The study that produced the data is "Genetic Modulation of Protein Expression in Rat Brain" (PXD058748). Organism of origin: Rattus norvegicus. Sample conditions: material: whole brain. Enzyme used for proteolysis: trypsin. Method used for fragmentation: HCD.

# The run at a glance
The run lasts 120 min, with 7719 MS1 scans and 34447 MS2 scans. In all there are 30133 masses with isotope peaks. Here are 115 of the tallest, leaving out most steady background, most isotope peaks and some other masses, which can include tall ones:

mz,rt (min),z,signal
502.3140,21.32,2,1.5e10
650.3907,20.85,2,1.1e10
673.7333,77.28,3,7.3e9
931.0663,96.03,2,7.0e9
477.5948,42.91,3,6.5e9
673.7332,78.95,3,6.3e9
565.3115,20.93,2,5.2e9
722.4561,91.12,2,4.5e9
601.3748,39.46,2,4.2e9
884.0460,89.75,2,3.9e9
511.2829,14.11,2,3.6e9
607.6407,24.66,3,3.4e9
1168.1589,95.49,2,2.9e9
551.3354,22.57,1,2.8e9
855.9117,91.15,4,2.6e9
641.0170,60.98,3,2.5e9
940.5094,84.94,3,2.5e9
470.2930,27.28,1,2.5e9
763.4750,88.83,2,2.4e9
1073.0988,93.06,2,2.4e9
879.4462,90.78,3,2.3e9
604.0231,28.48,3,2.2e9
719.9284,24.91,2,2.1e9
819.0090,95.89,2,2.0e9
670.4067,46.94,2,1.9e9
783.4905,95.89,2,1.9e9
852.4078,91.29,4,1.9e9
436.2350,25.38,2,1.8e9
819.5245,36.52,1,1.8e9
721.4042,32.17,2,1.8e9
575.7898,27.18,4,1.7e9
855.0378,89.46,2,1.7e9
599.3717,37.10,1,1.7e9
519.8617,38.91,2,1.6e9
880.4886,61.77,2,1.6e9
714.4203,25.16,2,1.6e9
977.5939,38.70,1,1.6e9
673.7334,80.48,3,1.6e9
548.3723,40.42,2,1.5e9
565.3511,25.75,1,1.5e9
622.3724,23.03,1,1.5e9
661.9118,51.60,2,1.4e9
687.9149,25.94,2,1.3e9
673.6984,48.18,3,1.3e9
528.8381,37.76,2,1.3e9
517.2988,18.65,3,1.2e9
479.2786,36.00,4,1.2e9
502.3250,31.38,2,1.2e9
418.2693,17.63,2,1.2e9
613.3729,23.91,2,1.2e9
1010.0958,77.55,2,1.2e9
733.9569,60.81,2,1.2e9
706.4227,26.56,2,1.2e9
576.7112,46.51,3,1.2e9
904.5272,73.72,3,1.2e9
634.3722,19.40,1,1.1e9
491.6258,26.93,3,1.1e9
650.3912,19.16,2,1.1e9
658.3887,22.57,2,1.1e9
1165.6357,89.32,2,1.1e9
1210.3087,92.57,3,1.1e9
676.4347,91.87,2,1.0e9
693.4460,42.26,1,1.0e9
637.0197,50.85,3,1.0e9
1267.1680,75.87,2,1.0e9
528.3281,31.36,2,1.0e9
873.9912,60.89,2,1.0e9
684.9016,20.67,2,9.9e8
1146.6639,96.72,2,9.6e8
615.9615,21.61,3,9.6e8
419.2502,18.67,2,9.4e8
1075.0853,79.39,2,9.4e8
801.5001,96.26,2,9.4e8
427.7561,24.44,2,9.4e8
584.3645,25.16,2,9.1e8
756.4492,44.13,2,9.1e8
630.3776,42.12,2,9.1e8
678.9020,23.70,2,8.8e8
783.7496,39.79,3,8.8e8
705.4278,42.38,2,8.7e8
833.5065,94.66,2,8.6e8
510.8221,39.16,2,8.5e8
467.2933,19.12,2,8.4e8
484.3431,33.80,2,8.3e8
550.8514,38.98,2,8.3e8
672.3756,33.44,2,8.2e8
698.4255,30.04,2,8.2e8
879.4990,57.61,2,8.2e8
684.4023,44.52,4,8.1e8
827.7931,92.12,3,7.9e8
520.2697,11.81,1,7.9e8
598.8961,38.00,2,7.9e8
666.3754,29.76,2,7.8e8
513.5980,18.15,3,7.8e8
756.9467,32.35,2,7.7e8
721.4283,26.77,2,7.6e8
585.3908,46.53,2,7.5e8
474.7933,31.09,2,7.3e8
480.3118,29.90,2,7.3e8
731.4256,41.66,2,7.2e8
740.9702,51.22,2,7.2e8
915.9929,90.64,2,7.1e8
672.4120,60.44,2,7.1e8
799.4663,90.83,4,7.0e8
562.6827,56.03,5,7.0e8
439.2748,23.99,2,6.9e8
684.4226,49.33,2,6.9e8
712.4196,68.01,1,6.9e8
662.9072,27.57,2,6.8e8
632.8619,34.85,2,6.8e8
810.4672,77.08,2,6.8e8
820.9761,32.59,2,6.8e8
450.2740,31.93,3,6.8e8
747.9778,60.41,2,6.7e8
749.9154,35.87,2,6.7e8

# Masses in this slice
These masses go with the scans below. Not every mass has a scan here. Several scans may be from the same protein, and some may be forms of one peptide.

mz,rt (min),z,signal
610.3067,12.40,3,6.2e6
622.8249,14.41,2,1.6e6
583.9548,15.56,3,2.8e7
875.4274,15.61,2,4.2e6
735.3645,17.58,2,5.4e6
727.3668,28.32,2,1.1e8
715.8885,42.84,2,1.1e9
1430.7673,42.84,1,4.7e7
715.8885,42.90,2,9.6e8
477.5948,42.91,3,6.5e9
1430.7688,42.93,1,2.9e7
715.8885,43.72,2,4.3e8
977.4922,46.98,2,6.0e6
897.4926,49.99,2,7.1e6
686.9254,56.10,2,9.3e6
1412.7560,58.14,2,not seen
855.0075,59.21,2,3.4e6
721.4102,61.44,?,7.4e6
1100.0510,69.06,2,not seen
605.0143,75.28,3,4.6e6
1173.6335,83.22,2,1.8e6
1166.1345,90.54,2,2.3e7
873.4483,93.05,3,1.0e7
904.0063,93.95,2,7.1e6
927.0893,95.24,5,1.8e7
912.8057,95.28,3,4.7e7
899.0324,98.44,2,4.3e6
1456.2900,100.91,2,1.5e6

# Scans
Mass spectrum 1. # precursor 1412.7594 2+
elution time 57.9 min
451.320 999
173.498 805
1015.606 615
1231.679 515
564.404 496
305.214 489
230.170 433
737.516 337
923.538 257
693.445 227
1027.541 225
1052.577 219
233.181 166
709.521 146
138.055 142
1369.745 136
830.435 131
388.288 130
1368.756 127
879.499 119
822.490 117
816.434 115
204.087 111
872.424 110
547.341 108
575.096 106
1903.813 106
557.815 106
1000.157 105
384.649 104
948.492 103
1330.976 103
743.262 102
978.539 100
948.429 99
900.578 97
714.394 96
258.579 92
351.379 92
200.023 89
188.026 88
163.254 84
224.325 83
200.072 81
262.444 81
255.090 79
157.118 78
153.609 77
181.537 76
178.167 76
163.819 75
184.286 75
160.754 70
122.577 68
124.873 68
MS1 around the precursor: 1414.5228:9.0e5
Marked peaks: y1 +K[TMTpro] 451.320 | y2 +L 564.404 | y3 +E 693.445 | y4 +E 822.490 | y5 +T 923.538 | y6 +E 1052.577 | y9 +GFI 1369.745 | b1 +[TMTpro]-K[TMTpro] 737.516 | b2 +Y 900.578 | b3 +D 1015.606 | b5 +TD 1231.679 | b9++ 830.435 | a1 709.521 | cleaved tag 305.214
Match: [TMTpro]-K[TMTpro]YDTDHSGFIETEELK[TMTpro]
Reliability: secure, 99%

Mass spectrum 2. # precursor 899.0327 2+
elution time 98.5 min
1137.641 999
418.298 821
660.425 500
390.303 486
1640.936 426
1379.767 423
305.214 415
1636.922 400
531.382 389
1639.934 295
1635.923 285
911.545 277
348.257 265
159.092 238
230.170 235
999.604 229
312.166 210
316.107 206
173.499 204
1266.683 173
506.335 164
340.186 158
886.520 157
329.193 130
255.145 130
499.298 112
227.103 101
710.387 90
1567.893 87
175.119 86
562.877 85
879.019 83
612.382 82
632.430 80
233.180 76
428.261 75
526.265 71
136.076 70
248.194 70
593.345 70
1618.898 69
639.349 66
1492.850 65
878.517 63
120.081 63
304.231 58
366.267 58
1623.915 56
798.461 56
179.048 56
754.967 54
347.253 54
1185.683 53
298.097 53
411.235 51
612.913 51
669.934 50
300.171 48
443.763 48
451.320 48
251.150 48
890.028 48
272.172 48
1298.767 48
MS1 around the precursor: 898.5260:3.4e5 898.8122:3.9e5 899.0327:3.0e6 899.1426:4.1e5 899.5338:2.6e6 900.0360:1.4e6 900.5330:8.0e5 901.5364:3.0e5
Marked peaks: y1 +R 175.119 | y2 +P 272.172 | y3 +G 329.193 | y4 +V 428.261 | y5 +A 499.298 | y6 +L 612.382 | y7 +W 798.461 | y8 +L 911.545 | y10 +PE 1137.641 | y11 +E 1266.683 | y12 +L 1379.767 | b1 +[TMTpro]-I 418.298 | b2 +L 531.382 | b3 +E 660.425 | b5 +PE 886.520 | b6 +L 999.604 | b7 +W 1185.683 | b8 +L 1298.767 | y2-NH3 255.145 | y3-NH3 312.166 | y4-NH3 411.235 | a1 390.303 | a3 632.430 | precursor-H2O++ 890.028 | int. EP 227.103 | int. LW 300.171 | int. LEP 340.186 | int. PELW 526.265 | int. PELWL 639.349 | int. PELWLA 710.387 | imm. W 159.092 | cleaved tag 305.214
Match: [TMTpro]-ILEPELWLAVGPR
Reliability: secure, 99%

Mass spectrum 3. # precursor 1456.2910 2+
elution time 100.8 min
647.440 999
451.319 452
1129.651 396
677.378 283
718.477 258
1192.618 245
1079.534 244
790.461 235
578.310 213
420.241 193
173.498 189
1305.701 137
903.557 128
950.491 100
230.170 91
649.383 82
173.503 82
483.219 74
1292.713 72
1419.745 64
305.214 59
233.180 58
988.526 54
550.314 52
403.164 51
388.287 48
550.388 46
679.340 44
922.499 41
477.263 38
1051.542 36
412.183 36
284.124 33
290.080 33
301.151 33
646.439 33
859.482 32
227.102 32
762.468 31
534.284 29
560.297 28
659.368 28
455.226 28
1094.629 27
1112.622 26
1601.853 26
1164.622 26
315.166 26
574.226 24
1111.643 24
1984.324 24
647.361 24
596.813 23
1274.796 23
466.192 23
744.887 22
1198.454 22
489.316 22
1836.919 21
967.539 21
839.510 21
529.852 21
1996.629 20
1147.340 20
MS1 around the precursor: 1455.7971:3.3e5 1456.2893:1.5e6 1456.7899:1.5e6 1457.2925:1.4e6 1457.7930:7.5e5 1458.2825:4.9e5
Marked peaks: y1 +K[TMTpro] 451.319 | y2 +V 550.388 | y3 +P 647.440 | y4 +A 718.477 | y6 +GQ 903.557 | y8 +PE 1129.651 | y9 +Y 1292.713 | b1 +[TMTpro]-D 420.241 | b2 +G 477.263 | b3 +T 578.310 | b4 +V 677.378 | b5 +L 790.461 | b6 +C[Carbamidomethyl] 950.491 | b7 +E 1079.534 | b8 +L 1192.618 | b9 +I 1305.701 | b10 +N 1419.745 | y8-H2O 1111.643 | y8-NH3 1112.622 | b3-H2O 560.297 | b4-H2O 659.368 | b12-H2O 1601.853 | a3 550.314 | a4 649.383 | a5 762.468 | a6 922.499 | a7 1051.542 | a8 1164.622 | int. PE 227.102 | int. PEG 284.124 | int. C[Carbamidomethyl]E 290.080 | int. INS 315.166 | int. LC[Carbamidomethyl]E 403.164 | int. PEGQ 412.183 | int. PEGQA 483.219 | cleaved tag 305.214
Match: [TMTpro]-DGTVLC[Carbamidomethyl]ELINSLYPEGQAPVK[TMTpro]
Reliability: secure, 99%

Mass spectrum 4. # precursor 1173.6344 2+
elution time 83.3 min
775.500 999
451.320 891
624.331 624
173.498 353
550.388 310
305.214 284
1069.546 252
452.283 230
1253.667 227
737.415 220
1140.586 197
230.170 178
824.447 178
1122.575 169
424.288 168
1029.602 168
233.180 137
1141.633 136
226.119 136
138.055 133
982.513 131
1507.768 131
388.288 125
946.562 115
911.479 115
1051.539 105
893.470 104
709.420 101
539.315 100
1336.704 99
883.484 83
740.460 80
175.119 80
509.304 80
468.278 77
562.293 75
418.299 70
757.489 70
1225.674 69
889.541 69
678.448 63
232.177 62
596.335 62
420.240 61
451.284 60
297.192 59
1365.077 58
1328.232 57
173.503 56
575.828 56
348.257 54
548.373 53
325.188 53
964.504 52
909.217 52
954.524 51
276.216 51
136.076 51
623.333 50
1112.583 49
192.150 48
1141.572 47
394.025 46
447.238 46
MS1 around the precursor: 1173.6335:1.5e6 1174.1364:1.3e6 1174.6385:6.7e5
Marked peaks: y1 +K[TMTpro] 451.320 | y2 +V 550.388 | y3 +Q 678.448 | y4 +P 775.500 | y5 +N 889.541 | y6 +G 946.562 | b1 +[TMTpro]-F 452.283 | b2 +G 509.304 | b3 +D 624.331 | b4 +L 737.415 | b5 +S 824.447 | b6 +S 911.479 | b7 +A 982.513 | b8 +S 1069.546 | b9 +A 1140.586 | b10 +I 1253.667 | y4-H2O 757.489 | y7-CH4SO 1029.602 | b6-H2O 893.470 | b7-H2O 964.504 | b8-H2O 1051.539 | b9-H2O 1122.575 | b11-CH4SO 1336.704 | b13-CH4SO 1507.768 | a1 424.288 | a3 596.335 | a4 709.420 | a6 883.484 | a7 954.524 | a9 1112.583 | a10 1225.674 | precursor-CH4SO++ 1141.633 | int. PQ 226.119 | int. PQV 325.188 | cleaved tag 305.214
Match: [TMTpro]-FGDLSSASAIM[Oxidation]GNPQVK[TMTpro]
Reliability: secure, 99%

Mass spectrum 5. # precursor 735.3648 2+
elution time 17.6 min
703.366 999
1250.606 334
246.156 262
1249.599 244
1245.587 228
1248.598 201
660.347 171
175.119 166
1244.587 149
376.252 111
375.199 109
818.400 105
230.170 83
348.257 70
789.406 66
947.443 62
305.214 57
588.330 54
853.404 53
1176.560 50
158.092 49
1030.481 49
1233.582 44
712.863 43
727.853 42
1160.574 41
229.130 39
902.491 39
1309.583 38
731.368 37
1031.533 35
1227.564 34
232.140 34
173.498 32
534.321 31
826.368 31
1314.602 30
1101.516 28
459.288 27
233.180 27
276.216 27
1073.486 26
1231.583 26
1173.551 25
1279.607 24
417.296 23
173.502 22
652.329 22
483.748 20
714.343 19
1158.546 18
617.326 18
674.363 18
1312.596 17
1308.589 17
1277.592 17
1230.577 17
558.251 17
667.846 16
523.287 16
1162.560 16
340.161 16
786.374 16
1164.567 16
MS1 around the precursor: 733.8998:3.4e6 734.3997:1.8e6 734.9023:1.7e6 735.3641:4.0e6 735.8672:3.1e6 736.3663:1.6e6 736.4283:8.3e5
Marked peaks: y1 +R 175.119 | y2 +A 246.156 | y3 +E 375.199 | y5 +LE 617.326 | y6 +N 731.368 | y7 +S 818.400 | y8 +E 947.443 | b1 +[TMTpro]-A 376.252 | b2 +M[Oxidation] 523.287 | b3 +E 652.329 | b5 +SN 853.404 | y1-NH3 158.092 | y2-NH3 229.130 | y6-NH3 714.343 | y9-CH4SO 1030.481 | b2-CH4SO 459.288 | b3-CH4SO 588.330 | b5-CH4SO 789.406 | b6-CH4SO 902.491 | b7-CH4SO 1031.533 | b8-CH4SO 1160.574 | b9-H2O 1277.592 | a1 348.257 | precursor-CH4SO++ 703.366 | cleaved tag 305.214
Match: [TMTpro]-AM[Oxidation]ESNLEEAR
Reliability: secure, 99%

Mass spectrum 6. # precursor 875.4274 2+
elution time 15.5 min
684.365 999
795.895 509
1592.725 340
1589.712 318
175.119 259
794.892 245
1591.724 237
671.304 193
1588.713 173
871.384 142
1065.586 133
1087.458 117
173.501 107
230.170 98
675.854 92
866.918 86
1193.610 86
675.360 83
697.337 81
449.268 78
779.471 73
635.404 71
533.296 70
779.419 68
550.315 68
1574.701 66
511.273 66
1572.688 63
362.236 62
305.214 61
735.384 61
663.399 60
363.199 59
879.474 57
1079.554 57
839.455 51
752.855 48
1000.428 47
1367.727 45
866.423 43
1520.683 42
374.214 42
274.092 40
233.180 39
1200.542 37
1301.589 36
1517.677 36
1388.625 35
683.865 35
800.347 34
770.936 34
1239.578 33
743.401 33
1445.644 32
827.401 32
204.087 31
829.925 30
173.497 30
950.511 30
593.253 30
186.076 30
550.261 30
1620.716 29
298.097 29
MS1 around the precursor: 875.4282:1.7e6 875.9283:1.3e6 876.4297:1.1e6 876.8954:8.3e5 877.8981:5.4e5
Marked peaks: y1 +R 175.119 | y3 +QA 374.214 | y4 +H 511.273 | y5 +C[Carbamidomethyl] 671.304 | y6 +E 800.347 | y7 +A 871.384 | y8 +E 1000.428 | y9 +S 1087.458 | y10 +I 1200.542 | y11 +T 1301.589 | y12 +S 1388.625 | b1 +[TMTpro]-G 362.236 | b2 +S 449.268 | b3 +T 550.315 | b4 +I 663.399 | b6 +SE 879.474 | b7 +A 950.511 | b8 +E 1079.554 | b9 +C[Carbamidomethyl] 1239.578 | b11++ +HQ 752.855 | a4 635.404 | precursor-H2O++ 866.423 | precursor-NH3++ 866.918 | cleaved tag 305.214
Match: [TMTpro]-GSTISEAEC[Carbamidomethyl]HQAR
Reliability: secure, 99%

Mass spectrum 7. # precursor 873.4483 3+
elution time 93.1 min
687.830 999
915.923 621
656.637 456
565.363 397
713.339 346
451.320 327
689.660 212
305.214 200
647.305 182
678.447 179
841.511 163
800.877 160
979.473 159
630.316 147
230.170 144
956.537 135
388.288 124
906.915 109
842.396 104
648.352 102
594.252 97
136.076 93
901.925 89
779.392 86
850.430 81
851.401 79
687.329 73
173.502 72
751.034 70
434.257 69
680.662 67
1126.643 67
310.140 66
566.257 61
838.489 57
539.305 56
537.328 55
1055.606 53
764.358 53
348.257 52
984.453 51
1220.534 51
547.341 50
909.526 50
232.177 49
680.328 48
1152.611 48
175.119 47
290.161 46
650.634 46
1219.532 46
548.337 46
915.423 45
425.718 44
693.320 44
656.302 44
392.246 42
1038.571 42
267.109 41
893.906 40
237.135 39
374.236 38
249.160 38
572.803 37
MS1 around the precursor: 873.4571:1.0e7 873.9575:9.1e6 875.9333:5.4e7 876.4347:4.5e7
Marked peaks: y1 +R 175.119 | y4 +HNL 539.305 | y7 +SVL 838.489 | y8 +A 909.526 | y9 +E 1038.571 | y10 +N 1152.611 | b3 +[TMTpro]-VED 648.352 | b4 +M 779.392 | b5 +A 850.430 | b6 +E 979.473 | cleaved tag 305.214
Match: [TMTpro]-VEDMAELTC[Carbamidomethyl]LNEASVLHNLR
Reliability: probable, 90%

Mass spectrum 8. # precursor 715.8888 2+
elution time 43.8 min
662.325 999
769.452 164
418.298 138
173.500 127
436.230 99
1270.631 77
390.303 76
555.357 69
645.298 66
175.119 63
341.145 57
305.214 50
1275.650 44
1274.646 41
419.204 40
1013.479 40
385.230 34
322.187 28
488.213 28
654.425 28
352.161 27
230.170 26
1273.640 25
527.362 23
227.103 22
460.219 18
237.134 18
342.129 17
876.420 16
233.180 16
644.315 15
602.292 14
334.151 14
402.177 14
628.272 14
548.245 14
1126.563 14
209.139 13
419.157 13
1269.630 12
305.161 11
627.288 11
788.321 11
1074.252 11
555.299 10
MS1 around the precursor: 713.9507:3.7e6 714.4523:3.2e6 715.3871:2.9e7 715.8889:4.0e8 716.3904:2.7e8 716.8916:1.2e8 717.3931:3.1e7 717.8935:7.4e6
Marked peaks: y1 +R 175.119 | y2 +F 322.187 | y3 +N 436.230 | y5 +PE 662.325 | y7 +VD 876.420 | y8 +H 1013.479 | b1 +[TMTpro]-L 418.298 | b2 +H 555.357 | b3 +V 654.425 | b4 +D 769.452 | b4++ 385.230 | b7++ +PEN 555.299 | y2-NH3 305.161 | y3-NH3 419.204 | y4-NH3 548.245 | y5-H2O 644.315 | y5-NH3 645.298 | a1 390.303 | a2 527.362 | int. HV-CO 209.139 | int. PE 227.103 | int. HV 237.134 | int. PEN 341.145 | int. DPE 342.129 | int. HVD 352.161 | int. PENF 488.213 | cleaved tag 305.214
Match: [TMTpro]-LHVDPENFR
Reliability: secure, 99%

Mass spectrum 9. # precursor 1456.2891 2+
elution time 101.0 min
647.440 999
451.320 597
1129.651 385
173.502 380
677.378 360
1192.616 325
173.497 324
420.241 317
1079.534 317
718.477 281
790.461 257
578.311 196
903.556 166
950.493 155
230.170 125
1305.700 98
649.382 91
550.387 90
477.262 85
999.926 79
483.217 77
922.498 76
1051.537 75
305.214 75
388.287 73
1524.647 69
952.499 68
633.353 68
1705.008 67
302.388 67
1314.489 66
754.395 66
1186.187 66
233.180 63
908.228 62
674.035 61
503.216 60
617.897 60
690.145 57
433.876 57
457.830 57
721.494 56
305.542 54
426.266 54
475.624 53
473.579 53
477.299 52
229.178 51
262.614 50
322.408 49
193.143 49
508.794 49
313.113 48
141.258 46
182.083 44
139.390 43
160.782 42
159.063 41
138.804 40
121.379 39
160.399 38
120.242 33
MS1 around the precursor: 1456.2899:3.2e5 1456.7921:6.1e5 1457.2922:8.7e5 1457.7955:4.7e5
Same precursor as scan 3 and at about the same time. Shared peaks include scan 3's b8, b9, y1, y2, y3, y4, y6 and y8.
Marked peaks: y1 +K[TMTpro] 451.320 | y2 +V 550.387 | y3 +P 647.440 | y4 +A 718.477 | y6 +GQ 903.556 | y8 +PE 1129.651 | b1 +[TMTpro]-D 420.241 | b2 +G 477.262 | b3 +T 578.311 | b4 +V 677.378 | b5 +L 790.461 | b6 +C[Carbamidomethyl] 950.493 | b7 +E 1079.534 | b8 +L 1192.616 | b9 +I 1305.700 | a4 649.382 | a6 922.498 | a7 1051.537 | int. PEGQA 483.217 | cleaved tag 305.214
Match: [TMTpro]-DGTVLC[Carbamidomethyl]ELINSLYPEGQAPVK[TMTpro]
Reliability: secure, 99%

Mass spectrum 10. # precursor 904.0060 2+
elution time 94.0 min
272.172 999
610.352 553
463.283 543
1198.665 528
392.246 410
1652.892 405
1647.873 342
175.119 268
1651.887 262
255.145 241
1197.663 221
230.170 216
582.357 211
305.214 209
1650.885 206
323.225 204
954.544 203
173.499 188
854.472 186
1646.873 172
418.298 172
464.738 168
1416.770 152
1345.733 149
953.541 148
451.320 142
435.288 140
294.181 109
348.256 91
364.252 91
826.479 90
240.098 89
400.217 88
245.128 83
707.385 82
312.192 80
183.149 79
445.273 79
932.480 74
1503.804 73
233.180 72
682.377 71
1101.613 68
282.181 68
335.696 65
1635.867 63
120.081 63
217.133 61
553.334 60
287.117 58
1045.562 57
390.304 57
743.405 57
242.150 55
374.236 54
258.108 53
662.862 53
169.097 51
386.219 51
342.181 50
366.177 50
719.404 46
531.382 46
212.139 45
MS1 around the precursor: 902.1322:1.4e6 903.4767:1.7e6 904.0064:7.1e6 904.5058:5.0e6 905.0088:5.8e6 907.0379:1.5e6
Marked peaks: y1 +R 175.119 | y2 +P 272.172 | y6 743.405 | y8 +PI 953.541 | y10 +PF 1197.663 | b1 +[TMTpro]-S 392.246 | b2 +A 463.283 | b3 +F 610.352 | b5 +PF 854.472 | y2-NH3 255.145 | b2-H2O 445.273 | a1 364.252 | a2 435.288 | a3 582.357 | a5 826.479 | int. FP-CO 217.133 | int. QE-H2O 240.098 | int. LQ 242.150 | int. FP 245.128 | int. QE 258.108 | int. PIT-H2O 294.181 | int. PIT 312.192 | int. PFP 342.181 | int. PITLQ 553.334 | int. PITLQE 682.377 | imm. F 120.081 | cleaved tag 305.214
Match: [TMTpro]-SAFPFPITLQEPR
Reliability: secure, 99%

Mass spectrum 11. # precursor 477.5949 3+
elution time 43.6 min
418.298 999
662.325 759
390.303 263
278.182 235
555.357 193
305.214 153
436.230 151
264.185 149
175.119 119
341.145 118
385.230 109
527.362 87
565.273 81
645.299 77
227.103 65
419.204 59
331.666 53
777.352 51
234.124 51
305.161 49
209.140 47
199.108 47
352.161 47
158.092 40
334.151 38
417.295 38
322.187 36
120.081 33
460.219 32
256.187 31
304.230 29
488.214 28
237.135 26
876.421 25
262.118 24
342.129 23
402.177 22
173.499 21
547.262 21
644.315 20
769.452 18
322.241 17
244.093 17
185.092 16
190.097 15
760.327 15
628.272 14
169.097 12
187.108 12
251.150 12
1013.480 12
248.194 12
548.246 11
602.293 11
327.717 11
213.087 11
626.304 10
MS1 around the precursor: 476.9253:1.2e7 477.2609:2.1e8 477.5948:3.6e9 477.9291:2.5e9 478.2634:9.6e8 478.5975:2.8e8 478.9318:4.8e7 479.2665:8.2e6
Same neutral mass as scan 8, in a different charge state and at about the same time. Recurring here: scan 8's b4, b4++, y1, y2, y3, y5, y7 and y8.
Marked peaks: y1 +R 175.119 | y2 +F 322.187 | y3 +N 436.230 | y4 +E 565.273 | y5 +P 662.325 | y5++ 331.666 | y6 +D 777.352 | y7 +V 876.421 | y8 +H 1013.480 | b1 +[TMTpro]-L 418.298 | b2 +H 555.357 | b2++ 278.182 | b3++ +V 327.717 | b4 +D 769.452 | b4++ 385.230 | y1-NH3 158.092 | y2-NH3 305.161 | y3-NH3 419.204 | y4-H2O 547.262 | y4-NH3 548.246 | y5-H2O 644.315 | y5-NH3 645.299 | y6-NH3 760.327 | a1 390.303 | a2 527.362 | int. DP-CO 185.092 | int. PE-CO 199.108 | int. HV-CO 209.140 | int. DP 213.087 | int. PE 227.103 | int. NF-CO 234.124 | int. HV 237.135 | int. EN 244.093 | int. NF 262.118 | int. PEN 341.145 | int. DPE 342.129 | int. HVD 352.161 | int. PENF 488.214 | imm. F 120.081 | cleaved tag 305.214
Match: [TMTpro]-LHVDPENFR
Reliability: secure, 99%

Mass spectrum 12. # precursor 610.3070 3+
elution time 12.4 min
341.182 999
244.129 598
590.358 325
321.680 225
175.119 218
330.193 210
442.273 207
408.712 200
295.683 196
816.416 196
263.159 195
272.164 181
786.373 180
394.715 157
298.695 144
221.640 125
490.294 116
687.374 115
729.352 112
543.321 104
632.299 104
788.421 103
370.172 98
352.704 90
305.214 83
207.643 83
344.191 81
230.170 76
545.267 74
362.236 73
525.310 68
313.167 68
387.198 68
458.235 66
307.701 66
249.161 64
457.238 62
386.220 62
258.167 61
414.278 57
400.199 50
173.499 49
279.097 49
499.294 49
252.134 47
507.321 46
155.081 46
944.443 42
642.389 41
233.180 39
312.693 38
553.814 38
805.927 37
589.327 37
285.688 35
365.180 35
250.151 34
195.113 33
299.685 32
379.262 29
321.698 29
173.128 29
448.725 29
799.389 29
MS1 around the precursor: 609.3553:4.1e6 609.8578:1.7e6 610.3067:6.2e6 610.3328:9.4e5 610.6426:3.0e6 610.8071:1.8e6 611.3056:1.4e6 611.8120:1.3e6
Marked peaks: y1 +R 175.119 | y3 +PD 387.198 | y4 +A 458.235 | y5 +S 545.267 | y6 +S 632.299 | y7 +P 729.352 | y7++ 365.180 | y8 +G 786.373 | y10 +GT 944.443 | b1 +[TMTpro]-H 442.273 | b1++ 221.640 | b2 +T 543.321 | b2++ 272.164 | b3 +V 642.389 | b3++ 321.698 | b4++ +E 386.220 | y3-NH3 370.172 | b2-H2O 525.310 | b2-H2O++ 263.159 | b3-H2O++ 312.693 | a1 414.278 | cleaved tag 305.214
Match: [TMTpro]-HTVENGTGPSSAPDR
Reliability: secure, 99%

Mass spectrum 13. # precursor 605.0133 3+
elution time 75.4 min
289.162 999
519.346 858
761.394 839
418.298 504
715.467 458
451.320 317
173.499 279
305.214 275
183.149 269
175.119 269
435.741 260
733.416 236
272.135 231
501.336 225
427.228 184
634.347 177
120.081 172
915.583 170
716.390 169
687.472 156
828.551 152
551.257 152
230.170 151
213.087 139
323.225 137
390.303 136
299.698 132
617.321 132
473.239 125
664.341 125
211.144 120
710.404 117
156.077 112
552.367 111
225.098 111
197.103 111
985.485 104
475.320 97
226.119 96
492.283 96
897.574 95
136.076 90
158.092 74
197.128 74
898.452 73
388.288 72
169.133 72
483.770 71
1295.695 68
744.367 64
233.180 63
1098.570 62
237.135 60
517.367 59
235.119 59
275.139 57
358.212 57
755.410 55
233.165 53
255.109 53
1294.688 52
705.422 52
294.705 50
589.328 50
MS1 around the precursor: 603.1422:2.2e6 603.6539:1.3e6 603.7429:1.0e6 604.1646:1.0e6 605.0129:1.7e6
Marked peaks: y1 +R 175.119 | y2 +N 289.162 | y4 +FD 551.257 | y5 +I 664.341 | y6 +P 761.394 | y7 +H 898.452 | y8 +S 985.485 | y9 +L 1098.570 | y11 +PV 1294.688 | b1 +[TMTpro]-L 418.298 | b2 +T 519.346 | b4 +PV 715.467 | b5 +L 828.551 | b6 +S 915.583 | b10++ 705.422 | y1-NH3 158.092 | y2-NH3 272.135 | y6-NH3 744.367 | b2-H2O 501.336 | b6-H2O 897.574 | a1 390.303 | a4 687.472 | int. PV-CO 169.133 | int. PI-CO 183.149 | int. SH-CO 197.103 | int. PV 197.128 | int. PI 211.144 | int. SH 225.098 | int. HP 235.119 | int. PIF 358.212 | int. PIFD 473.239 | imm. F 120.081 | cleaved tag 305.214 | y11 iso1 1295.695
Match: [TMTpro]-LTPVLSHPIFDNR
Reliability: secure, 99%

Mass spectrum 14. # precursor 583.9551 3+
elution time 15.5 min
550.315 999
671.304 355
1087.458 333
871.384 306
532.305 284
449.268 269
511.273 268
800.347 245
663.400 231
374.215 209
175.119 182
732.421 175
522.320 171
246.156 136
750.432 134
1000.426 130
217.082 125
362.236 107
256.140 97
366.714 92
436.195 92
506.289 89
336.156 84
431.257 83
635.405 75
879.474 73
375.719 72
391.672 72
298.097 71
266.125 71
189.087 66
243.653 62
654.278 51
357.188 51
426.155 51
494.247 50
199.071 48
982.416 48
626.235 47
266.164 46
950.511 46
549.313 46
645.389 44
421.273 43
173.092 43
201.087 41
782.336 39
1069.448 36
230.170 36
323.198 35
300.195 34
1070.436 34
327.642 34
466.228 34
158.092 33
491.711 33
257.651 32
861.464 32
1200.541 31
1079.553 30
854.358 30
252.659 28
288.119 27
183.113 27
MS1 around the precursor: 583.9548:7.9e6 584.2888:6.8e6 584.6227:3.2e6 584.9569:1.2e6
Same neutral mass as scan 6, in a different charge state and at about the same time. Recurring here: that scan's y3, y4, y5, y6, y7, y8, y9 and y10.
Marked peaks: y1 +R 175.119 | y2 +A 246.156 | y3 +Q 374.215 | y4 +H 511.273 | y4++ 256.140 | y5 +C[Carbamidomethyl] 671.304 | y5++ 336.156 | y6 +E 800.347 | y7 +A 871.384 | y7++ 436.195 | y8 +E 1000.426 | y9 +S 1087.458 | y10 +I 1200.541 | b1 +[TMTpro]-G 362.236 | b2 +S 449.268 | b3 +T 550.315 | b4 +I 663.400 | b5 +S 750.432 | b6 +E 879.474 | b7 +A 950.511 | b8 +E 1079.553 | y1-NH3 158.092 | y3-NH3 357.188 | y4-NH3 494.247 | y5-NH3 654.278 | y5-NH3++ 327.642 | y6-H2O 782.336 | y6-H2O++ 391.672 | y7-NH3 854.358 | y8-H2O 982.416 | y8-H2O++ 491.711 | y9-H2O 1069.448 | y9-NH3 1070.436 | b2-H2O 431.257 | b3-H2O 532.305 | b4-H2O 645.389 | b5-H2O 732.421 | b6-H2O 861.464 | a2 421.273 | a3 522.320 | a4 635.405 | int. EA-CO 173.092 | int. ST 189.087 | int. SE-H2O 199.071 | int. EA 201.087 | int. SE 217.082 | int. HQ 266.125 | int. SEA 288.119 | int. C[Carbamidomethyl]H 298.097 | int. C[Carbamidomethyl]HQ 426.155
Match: [TMTpro]-GSTISEAEC[Carbamidomethyl]HQAR
Reliability: secure, 99%

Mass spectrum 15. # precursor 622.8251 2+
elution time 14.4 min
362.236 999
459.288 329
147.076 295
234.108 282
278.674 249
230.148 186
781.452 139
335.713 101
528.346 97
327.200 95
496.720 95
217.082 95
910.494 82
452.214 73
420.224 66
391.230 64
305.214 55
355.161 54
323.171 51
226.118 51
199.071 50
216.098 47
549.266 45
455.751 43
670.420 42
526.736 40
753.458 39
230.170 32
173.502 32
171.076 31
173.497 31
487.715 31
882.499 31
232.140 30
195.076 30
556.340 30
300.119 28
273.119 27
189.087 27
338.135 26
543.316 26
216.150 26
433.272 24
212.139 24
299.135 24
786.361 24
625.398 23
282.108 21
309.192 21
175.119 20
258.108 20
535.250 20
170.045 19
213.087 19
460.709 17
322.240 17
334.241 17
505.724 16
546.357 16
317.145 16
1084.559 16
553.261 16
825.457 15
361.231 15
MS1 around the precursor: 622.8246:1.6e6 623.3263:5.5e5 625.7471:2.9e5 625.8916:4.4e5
Marked peaks: y1 +Q 147.076 | y2 +S 234.108 | y7 786.361 | b1 +[TMTpro]-G 362.236 | b2 +P 459.288 | b3 +P 556.340 | b5 +PQ 781.452 | b6 +E 910.494 | y2-H2O 216.098 | y2-NH3 217.082 | y3-H2O 317.145 | a1 334.241 | a3 528.346 | a5 753.458 | a6 882.499 | int. TS-H2O 171.076 | int. TS 189.087 | int. PQ 226.118 | int. QE 258.108 | int. PPQ 323.171 | int. PQE 355.161 | int. PPPQ 420.224 | int. PPQE 452.214 | int. PPPQE 549.266 | int. PPQET 553.261 | cleaved tag 305.214
Match: [TMTpro]-GPPPQETSQ
Reliability: secure, 99%

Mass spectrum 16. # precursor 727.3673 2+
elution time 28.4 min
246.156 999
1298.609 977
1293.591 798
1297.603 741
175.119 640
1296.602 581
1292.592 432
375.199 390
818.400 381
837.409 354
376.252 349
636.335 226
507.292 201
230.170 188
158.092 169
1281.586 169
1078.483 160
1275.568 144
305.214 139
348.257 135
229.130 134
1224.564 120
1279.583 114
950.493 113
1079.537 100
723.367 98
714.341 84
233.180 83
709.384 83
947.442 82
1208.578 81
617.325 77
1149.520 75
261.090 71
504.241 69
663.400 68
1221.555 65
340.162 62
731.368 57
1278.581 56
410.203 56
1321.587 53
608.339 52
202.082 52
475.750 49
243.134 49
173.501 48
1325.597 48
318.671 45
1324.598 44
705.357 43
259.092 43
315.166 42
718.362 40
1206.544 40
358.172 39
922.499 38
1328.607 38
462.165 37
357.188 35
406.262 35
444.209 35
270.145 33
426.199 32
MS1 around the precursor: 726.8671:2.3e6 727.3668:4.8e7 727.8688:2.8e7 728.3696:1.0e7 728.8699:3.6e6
Compared with scan 5, the neutral mass is about 15.99 Da lighter. Recurring here: that scan's b1, y1, y2, y3, y5, y6, y7 and y8. Moved by the same mass: that scan's b2 to 507.292, b3 to 636.335, b5 to 837.409.
Marked peaks: y1 +R 175.119 | y2 +A 246.156 | y3 +E 375.199 | y4 +E 504.241 | y5 +L 617.325 | y6 +N 731.368 | y7 +S 818.400 | y8 +E 947.442 | y9 +M 1078.483 | b1 +[TMTpro]-A 376.252 | b2 +M 507.292 | b3 +E 636.335 | b4 +S 723.367 | b5 +N 837.409 | b6 +L 950.493 | b7 +E 1079.537 | b8 +E 1208.578 | y1-NH3 158.092 | y2-NH3 229.130 | y3-H2O 357.188 | y3-NH3 358.172 | y6-NH3 714.341 | b4-H2O 705.357 | a1 348.257 | a3 608.339 | a6 922.499 | precursor-H2O++ 718.362 | int. SN 202.082 | int. LE 243.134 | int. EE 259.092 | int. ME 261.090 | int. SNL 315.166 | int. ESNL 444.209 | int. MESN 462.165 | cleaved tag 305.214
Match: [TMTpro]-AMESNLEEAR
Reliability: secure, 99%

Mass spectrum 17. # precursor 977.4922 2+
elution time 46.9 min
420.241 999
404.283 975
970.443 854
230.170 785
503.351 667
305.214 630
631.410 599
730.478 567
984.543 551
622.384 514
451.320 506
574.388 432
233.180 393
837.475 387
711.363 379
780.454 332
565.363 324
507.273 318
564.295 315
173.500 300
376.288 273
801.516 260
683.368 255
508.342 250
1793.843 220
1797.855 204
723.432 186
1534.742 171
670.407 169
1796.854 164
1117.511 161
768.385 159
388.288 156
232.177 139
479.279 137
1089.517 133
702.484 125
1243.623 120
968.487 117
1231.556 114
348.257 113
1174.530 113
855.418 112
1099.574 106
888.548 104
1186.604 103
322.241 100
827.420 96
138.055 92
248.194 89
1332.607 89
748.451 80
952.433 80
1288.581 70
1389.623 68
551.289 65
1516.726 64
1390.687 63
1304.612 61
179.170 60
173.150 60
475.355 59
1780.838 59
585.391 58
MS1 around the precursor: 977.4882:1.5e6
Marked peaks: y1 +K[TMTpro] 451.320 | y2 +G 508.342 | y3 +G 565.363 | y4 +G 622.384 | y5 +T 723.432 | y6 +G 780.454 | y7 +G 837.475 | y8 +F 984.543 | y9 +D 1099.574 | y10 +S 1186.604 | y11 +G 1243.623 | y12 +F 1390.687 | y14 +SG 1534.742 | b1 +[TMTpro]-D 420.241 | b2 +S 507.273 | b3 +G 564.295 | b4 +F 711.363 | b5 +G 768.385 | b6 +S 855.418 | b7 +D 970.443 | b8 +F 1117.511 | b9 +G 1174.530 | b10 +G 1231.556 | b11 +T 1332.607 | b12 +G 1389.623 | y14-H2O 1516.726 | b7-H2O 952.433 | a2 479.279 | a4 683.368 | a6 827.420 | a8 1089.517 | a11 1304.612 | precursor-H2O++ 968.487 | cleaved tag 305.214
Match: [TMTpro]-DSGFGSDFGGTGGGK[TMTpro]
Reliability: secure, 99%

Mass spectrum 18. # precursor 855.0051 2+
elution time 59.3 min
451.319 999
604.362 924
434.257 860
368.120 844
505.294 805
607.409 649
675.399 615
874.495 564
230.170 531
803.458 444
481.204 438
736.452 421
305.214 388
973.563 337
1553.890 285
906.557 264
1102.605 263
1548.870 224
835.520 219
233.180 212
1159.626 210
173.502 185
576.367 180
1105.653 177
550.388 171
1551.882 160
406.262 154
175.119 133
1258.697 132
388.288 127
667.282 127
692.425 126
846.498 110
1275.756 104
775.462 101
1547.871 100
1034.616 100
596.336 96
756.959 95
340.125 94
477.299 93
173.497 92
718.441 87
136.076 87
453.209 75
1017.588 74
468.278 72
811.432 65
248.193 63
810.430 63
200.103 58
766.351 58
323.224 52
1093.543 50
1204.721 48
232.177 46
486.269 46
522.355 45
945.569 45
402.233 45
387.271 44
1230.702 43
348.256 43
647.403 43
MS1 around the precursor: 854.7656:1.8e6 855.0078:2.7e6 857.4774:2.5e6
Marked peaks: y1 +K[TMTpro] 451.319 | y2 +V 550.388 | y3 +G 607.409 | y4 +E 736.452 | y5 +V 835.520 | y6 +A 906.557 | y7 +Q 1034.616 | y8 +A 1105.653 | y9 +V 1204.721 | y10 +A 1275.756 | b1 +[TMTpro]-E 434.257 | b2 +A 505.294 | b3 +V 604.362 | b4 +A 675.399 | b5 +Q 803.458 | b6 +A 874.495 | b7 +V 973.563 | b8 +E 1102.605 | b9 +G 1159.626 | b10 +V 1258.697 | y4-H2O 718.441 | y7-NH3 1017.588 | a1 406.262 | a2 477.299 | a3 576.367 | a4 647.403 | a5 775.462 | a7 945.569 | a10 1230.702 | precursor-NH3++ 846.498 | int. AQ 200.103 | cleaved tag 305.214
Match: [TMTpro]-EAVAQAVEGVK[TMTpro]
Reliability: secure, 99%

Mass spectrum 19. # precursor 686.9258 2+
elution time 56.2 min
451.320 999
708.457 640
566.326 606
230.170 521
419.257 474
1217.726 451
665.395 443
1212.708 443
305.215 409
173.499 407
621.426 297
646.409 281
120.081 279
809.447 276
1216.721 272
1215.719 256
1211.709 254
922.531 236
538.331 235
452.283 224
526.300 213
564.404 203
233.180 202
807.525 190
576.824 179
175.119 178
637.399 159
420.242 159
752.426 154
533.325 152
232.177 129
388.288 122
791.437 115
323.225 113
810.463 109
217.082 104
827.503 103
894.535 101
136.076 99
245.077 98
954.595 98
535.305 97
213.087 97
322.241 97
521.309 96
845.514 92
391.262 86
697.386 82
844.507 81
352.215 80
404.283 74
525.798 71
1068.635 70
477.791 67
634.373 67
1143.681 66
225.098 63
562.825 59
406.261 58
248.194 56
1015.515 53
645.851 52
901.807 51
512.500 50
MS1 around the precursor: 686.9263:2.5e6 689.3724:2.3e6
Marked peaks: y1 +K[TMTpro] 451.320 | y2 +I 564.404 | y3 +G 621.426 | y4 +S 708.457 | y5 +V 807.525 | y6 +F 954.595 | b1 +[TMTpro]-N 419.257 | b2 +F 566.326 | b3 +V 665.395 | b4 +S 752.426 | b5 +G 809.447 | b6 +I 922.531 | b5-H2O 791.437 | a1 391.262 | a2 538.331 | a3 637.399 | a6 894.535 | imm. F 120.081 | cleaved tag 305.215
Match: [TMTpro]-NFVSGIK[TMTpro]
Reliability: secure, 99%

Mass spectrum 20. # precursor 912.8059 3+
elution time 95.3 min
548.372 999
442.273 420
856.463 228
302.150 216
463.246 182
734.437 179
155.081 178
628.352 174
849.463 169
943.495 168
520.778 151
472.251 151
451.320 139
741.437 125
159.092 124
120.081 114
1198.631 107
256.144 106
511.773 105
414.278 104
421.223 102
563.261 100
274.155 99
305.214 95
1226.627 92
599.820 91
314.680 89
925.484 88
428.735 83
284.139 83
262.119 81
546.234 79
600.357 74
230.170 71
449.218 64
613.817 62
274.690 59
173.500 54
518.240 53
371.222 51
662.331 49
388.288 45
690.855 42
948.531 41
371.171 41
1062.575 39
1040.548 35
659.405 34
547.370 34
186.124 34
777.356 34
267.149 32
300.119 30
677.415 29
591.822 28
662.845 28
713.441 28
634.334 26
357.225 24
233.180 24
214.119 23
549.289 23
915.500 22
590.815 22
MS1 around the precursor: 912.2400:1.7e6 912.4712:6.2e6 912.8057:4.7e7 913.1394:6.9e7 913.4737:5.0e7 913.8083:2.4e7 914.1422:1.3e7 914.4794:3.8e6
Marked peaks: y1 +K[TMTpro] 451.320 | y2 +P 548.372 | y2++ 274.690 | y3 +E 677.415 | y4 +G 734.437 | y5 +D 849.463 | y6 +V 948.531 | y7 +N 1062.575 | b1 +[TMTpro]-H 442.273 | b2 +W 628.352 | b2++ 314.680 | b3 +L 741.437 | b3++ 371.222 | b4 +D 856.463 | b4++ 428.735 | b5 +S 943.495 | b5++ 472.251 | b6 +P 1040.548 | b6++ 520.778 | b7 +W 1226.627 | b7++ 613.817 | b9++ +PG 690.855 | y3-H2O 659.405 | b5-H2O 925.484 | b5-H2O++ 463.246 | b6-H2O++ 511.773 | a1 414.278 | a2 600.357 | a3 713.441 | a5 915.500 | a7 1198.631 | int. PG 155.081 | int. NV-CO 186.124 | int. NV 214.119 | int. PW-CO 256.144 | int. FN 262.119 | int. PW 284.139 | int. DSP 300.119 | int. PGF 302.150 | int. SPW 371.171 | int. PGFF 449.218 | int. PGFFN 563.261 | int. PGFFNV 662.331 | imm. F 120.081 | imm. W 159.092 | cleaved tag 305.214
Match: [TMTpro]-HWLDSPWPGFFNVDGEPK[TMTpro]
Reliability: secure, 99%

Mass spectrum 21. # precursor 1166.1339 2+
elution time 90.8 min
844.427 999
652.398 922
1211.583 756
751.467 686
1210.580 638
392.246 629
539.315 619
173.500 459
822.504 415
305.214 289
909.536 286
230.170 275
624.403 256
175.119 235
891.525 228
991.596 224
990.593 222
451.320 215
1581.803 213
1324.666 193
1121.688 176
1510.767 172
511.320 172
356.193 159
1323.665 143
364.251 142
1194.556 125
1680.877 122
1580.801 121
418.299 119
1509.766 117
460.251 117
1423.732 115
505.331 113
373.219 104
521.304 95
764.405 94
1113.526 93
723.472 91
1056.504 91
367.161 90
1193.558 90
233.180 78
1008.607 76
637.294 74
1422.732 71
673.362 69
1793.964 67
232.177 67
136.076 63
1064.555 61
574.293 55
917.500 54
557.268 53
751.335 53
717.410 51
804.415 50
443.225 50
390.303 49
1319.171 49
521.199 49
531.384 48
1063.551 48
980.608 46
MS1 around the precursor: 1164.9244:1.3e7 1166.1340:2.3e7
Marked peaks: y1 +R 175.119 | y3 +PT 373.219 | y4 +S 460.251 | y5 +N 574.293 | y6 +V 673.362 | y8 +GN 844.427 | y10 +PD 1056.504 | y11 +G 1113.526 | y11++ 557.268 | y12 +P 1210.580 | y13 +L 1323.665 | y14 +V 1422.732 | y15 +S 1509.766 | y16 +A 1580.801 | b1 +[TMTpro]-S 392.246 | b2 +F 539.315 | b3 +L 652.398 | b4 +V 751.467 | b5 +A 822.504 | b6 +S 909.536 | b7 +V 1008.607 | b8 +L 1121.688 | y3-NH3 356.193 | y4-NH3 443.225 | y12-NH3 1193.558 | b2-H2O 521.304 | b6-H2O 891.525 | b7-H2O 990.593 | a1 364.251 | a2 511.320 | a3 624.403 | a4 723.472 | a7 980.608 | int. PGPD 367.161 | cleaved tag 305.214 | b7-H2O iso1 991.596 | y12-NH3 iso1 1194.556 | y12 iso1 1211.583 | y13 iso1 1324.666 | y14 iso1 1423.732 | y15 iso1 1510.767 | y16 iso1 1581.803
Match: [TMTpro]-SFLVASVLPGPDGNVNSPTR
Reliability: secure, 99%

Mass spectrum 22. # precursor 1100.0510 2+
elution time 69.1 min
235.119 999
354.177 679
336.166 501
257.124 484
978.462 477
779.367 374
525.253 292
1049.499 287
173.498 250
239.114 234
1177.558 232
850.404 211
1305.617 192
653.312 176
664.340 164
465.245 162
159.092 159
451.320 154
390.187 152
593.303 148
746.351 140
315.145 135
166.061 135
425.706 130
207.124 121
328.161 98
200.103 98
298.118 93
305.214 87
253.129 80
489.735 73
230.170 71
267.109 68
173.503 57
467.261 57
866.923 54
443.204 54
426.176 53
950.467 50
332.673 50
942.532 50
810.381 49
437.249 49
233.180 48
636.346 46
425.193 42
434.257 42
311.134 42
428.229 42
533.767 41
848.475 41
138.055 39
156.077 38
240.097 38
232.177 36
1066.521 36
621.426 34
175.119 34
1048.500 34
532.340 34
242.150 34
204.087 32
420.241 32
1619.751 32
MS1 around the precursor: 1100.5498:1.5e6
Marked peaks: y2 +HT 257.124 | y3 +P 354.177 | y4 +L 467.261 | b1 +[TMTpro]-C[Carbamidomethyl] 465.245 | b2 +Q 593.303 | b3 +A 664.340 | b4 +D 779.367 | b5 +A 850.404 | b6 +Q 978.462 | b7 +A 1049.499 | b8 +Q 1177.558 | b9 +Q 1305.617 | b11 +WQ 1619.751 | y2-H2O 239.114 | y3-H2O 336.166 | a1 437.249 | a3 636.346 | a6 950.467 | int. QA 200.103 | int. PH-CO 207.124 | int. PH 235.119 | int. QL 242.150 | int. QW 315.145 | int. QAQ 328.161 | int. WQL 428.229 | int. QQW 443.204 | imm. W 159.092 | cleaved tag 305.214
Match: [TMTpro]-C[Carbamidomethyl]QADAQAQQWQLLPHT
Reliability: secure, 99%

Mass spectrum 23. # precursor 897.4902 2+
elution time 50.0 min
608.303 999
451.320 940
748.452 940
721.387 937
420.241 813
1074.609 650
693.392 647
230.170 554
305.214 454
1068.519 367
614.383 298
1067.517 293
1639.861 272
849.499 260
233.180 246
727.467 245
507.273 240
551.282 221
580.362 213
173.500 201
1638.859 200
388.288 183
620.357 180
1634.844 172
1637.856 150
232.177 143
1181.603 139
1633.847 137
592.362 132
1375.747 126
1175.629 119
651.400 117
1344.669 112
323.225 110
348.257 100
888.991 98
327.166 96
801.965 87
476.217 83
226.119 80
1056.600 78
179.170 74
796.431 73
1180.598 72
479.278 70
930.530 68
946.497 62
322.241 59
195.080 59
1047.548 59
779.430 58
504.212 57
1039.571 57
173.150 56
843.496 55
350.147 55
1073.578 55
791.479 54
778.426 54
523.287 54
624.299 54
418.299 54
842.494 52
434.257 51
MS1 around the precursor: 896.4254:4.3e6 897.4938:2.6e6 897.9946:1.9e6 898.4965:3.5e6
Marked peaks: y1 +K[TMTpro] 451.320 | y2 +Y 614.383 | y3 +L 727.467 | y4 +D 842.494 | y7 +GSS 1073.578 | b1 +[TMTpro]-D 420.241 | b2 +S 507.273 | b3 +L 620.357 | b5 +TG 778.426 | b8 +SSD 1067.517 | b9 +L 1180.598 | a2 479.278 | a3 592.362 | cleaved tag 305.214 | y4 iso1 843.496 | b8 iso1 1068.519
Match: [TMTpro]-DSLTGSSDLYK[TMTpro]
Reliability: secure, 99%

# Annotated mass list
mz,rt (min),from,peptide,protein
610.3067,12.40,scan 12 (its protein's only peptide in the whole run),[TMTpro]-HTVENGTGPSSAPDR,Slc24a3 (rests on one peptide)
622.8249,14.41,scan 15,[TMTpro]-GPPPQETSQ,Myh11
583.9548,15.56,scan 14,[TMTpro]-GSTISEAEC[Carbamidomethyl]HQAR,Phf24
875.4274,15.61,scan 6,[TMTpro]-GSTISEAEC[Carbamidomethyl]HQAR,Phf24
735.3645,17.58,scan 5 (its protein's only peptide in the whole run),[TMTpro]-AM[Oxidation]ESNLEEAR,Homer3 (rests on one peptide)
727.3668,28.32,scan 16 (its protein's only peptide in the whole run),[TMTpro]-AMESNLEEAR,Homer3 (rests on one peptide)
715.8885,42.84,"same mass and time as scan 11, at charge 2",[TMTpro]-LHVDPENFR,Hemoglobin subunit beta-2 (P11517) (or a close relative)
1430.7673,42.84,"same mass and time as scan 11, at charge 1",[TMTpro]-LHVDPENFR,Hemoglobin subunit beta-2 (P11517) (or a close relative)
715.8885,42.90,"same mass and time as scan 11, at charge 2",[TMTpro]-LHVDPENFR,Hemoglobin subunit beta-2 (P11517) (or a close relative)
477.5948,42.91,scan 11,[TMTpro]-LHVDPENFR,Hemoglobin subunit beta-2 (P11517) (or a close relative)
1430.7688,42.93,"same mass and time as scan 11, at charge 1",[TMTpro]-LHVDPENFR,Hemoglobin subunit beta-2 (P11517) (or a close relative)
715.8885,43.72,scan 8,[TMTpro]-LHVDPENFR,Hemoglobin subunit beta-2 (P11517) (or a close relative)
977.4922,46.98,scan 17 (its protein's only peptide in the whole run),[TMTpro]-DSGFGSDFGGTGGGK[TMTpro],Timm13 (rests on one peptide)
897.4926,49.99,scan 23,[TMTpro]-DSLTGSSDLYK[TMTpro],Pum1
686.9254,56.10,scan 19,[TMTpro]-NFVSGIK[TMTpro],Pogz
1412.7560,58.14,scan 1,[TMTpro]-K[TMTpro]YDTDHSGFIETEELK[TMTpro],Calb1
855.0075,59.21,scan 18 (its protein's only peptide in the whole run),[TMTpro]-EAVAQAVEGVK[TMTpro],Il16 (rests on one peptide)
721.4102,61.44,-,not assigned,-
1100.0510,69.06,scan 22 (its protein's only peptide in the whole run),[TMTpro]-C[Carbamidomethyl]QADAQAQQWQLLPHT,Galnt16 (rests on one peptide)
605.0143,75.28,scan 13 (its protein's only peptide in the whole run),[TMTpro]-LTPVLSHPIFDNR,Rela (rests on one peptide)
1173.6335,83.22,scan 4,[TMTpro]-FGDLSSASAIM[Oxidation]GNPQVK[TMTpro],Hemoglobin subunit beta-2 (P11517) (or a close relative)
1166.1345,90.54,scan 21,[TMTpro]-SFLVASVLPGPDGNVNSPTR,Pogz
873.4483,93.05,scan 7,[TMTpro]-VEDMAELTC[Carbamidomethyl]LNEASVLHNLR,Myh11
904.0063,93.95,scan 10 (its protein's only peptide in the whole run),[TMTpro]-SAFPFPITLQEPR,Sorbs3 (rests on one peptide)
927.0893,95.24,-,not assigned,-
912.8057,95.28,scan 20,[TMTpro]-HWLDSPWPGFFNVDGEPK[TMTpro],Ogdhl
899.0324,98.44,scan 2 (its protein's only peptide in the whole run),[TMTpro]-ILEPELWLAVGPR,Fcsk (rests on one peptide)
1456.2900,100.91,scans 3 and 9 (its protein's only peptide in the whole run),[TMTpro]-DGTVLC[Carbamidomethyl]ELINSLYPEGQAPVK[TMTpro],Tagln2 (rests on one peptide)

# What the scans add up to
- Scans 4, 8 and 11: 2 peptides of Hemoglobin subunit beta-2 (P11517). These scans cover residues 46-62 and 97-105 of its 147 residues. 1 of the peptides could also come from a close relative.
- Scans 7 and 15: 2 peptides of Myosin-10 (Myh11, A0A0G2K6S9). These scans cover residues 87-106 and 1937-1945 of its 1945 residues.
- Scans 19 and 21: 2 peptides of Pogo transposable element derived with ZNF domain (Pogz, A0ABK0LDR4). These scans cover residues 890-896 and 1405-1424 of its 1496 residues.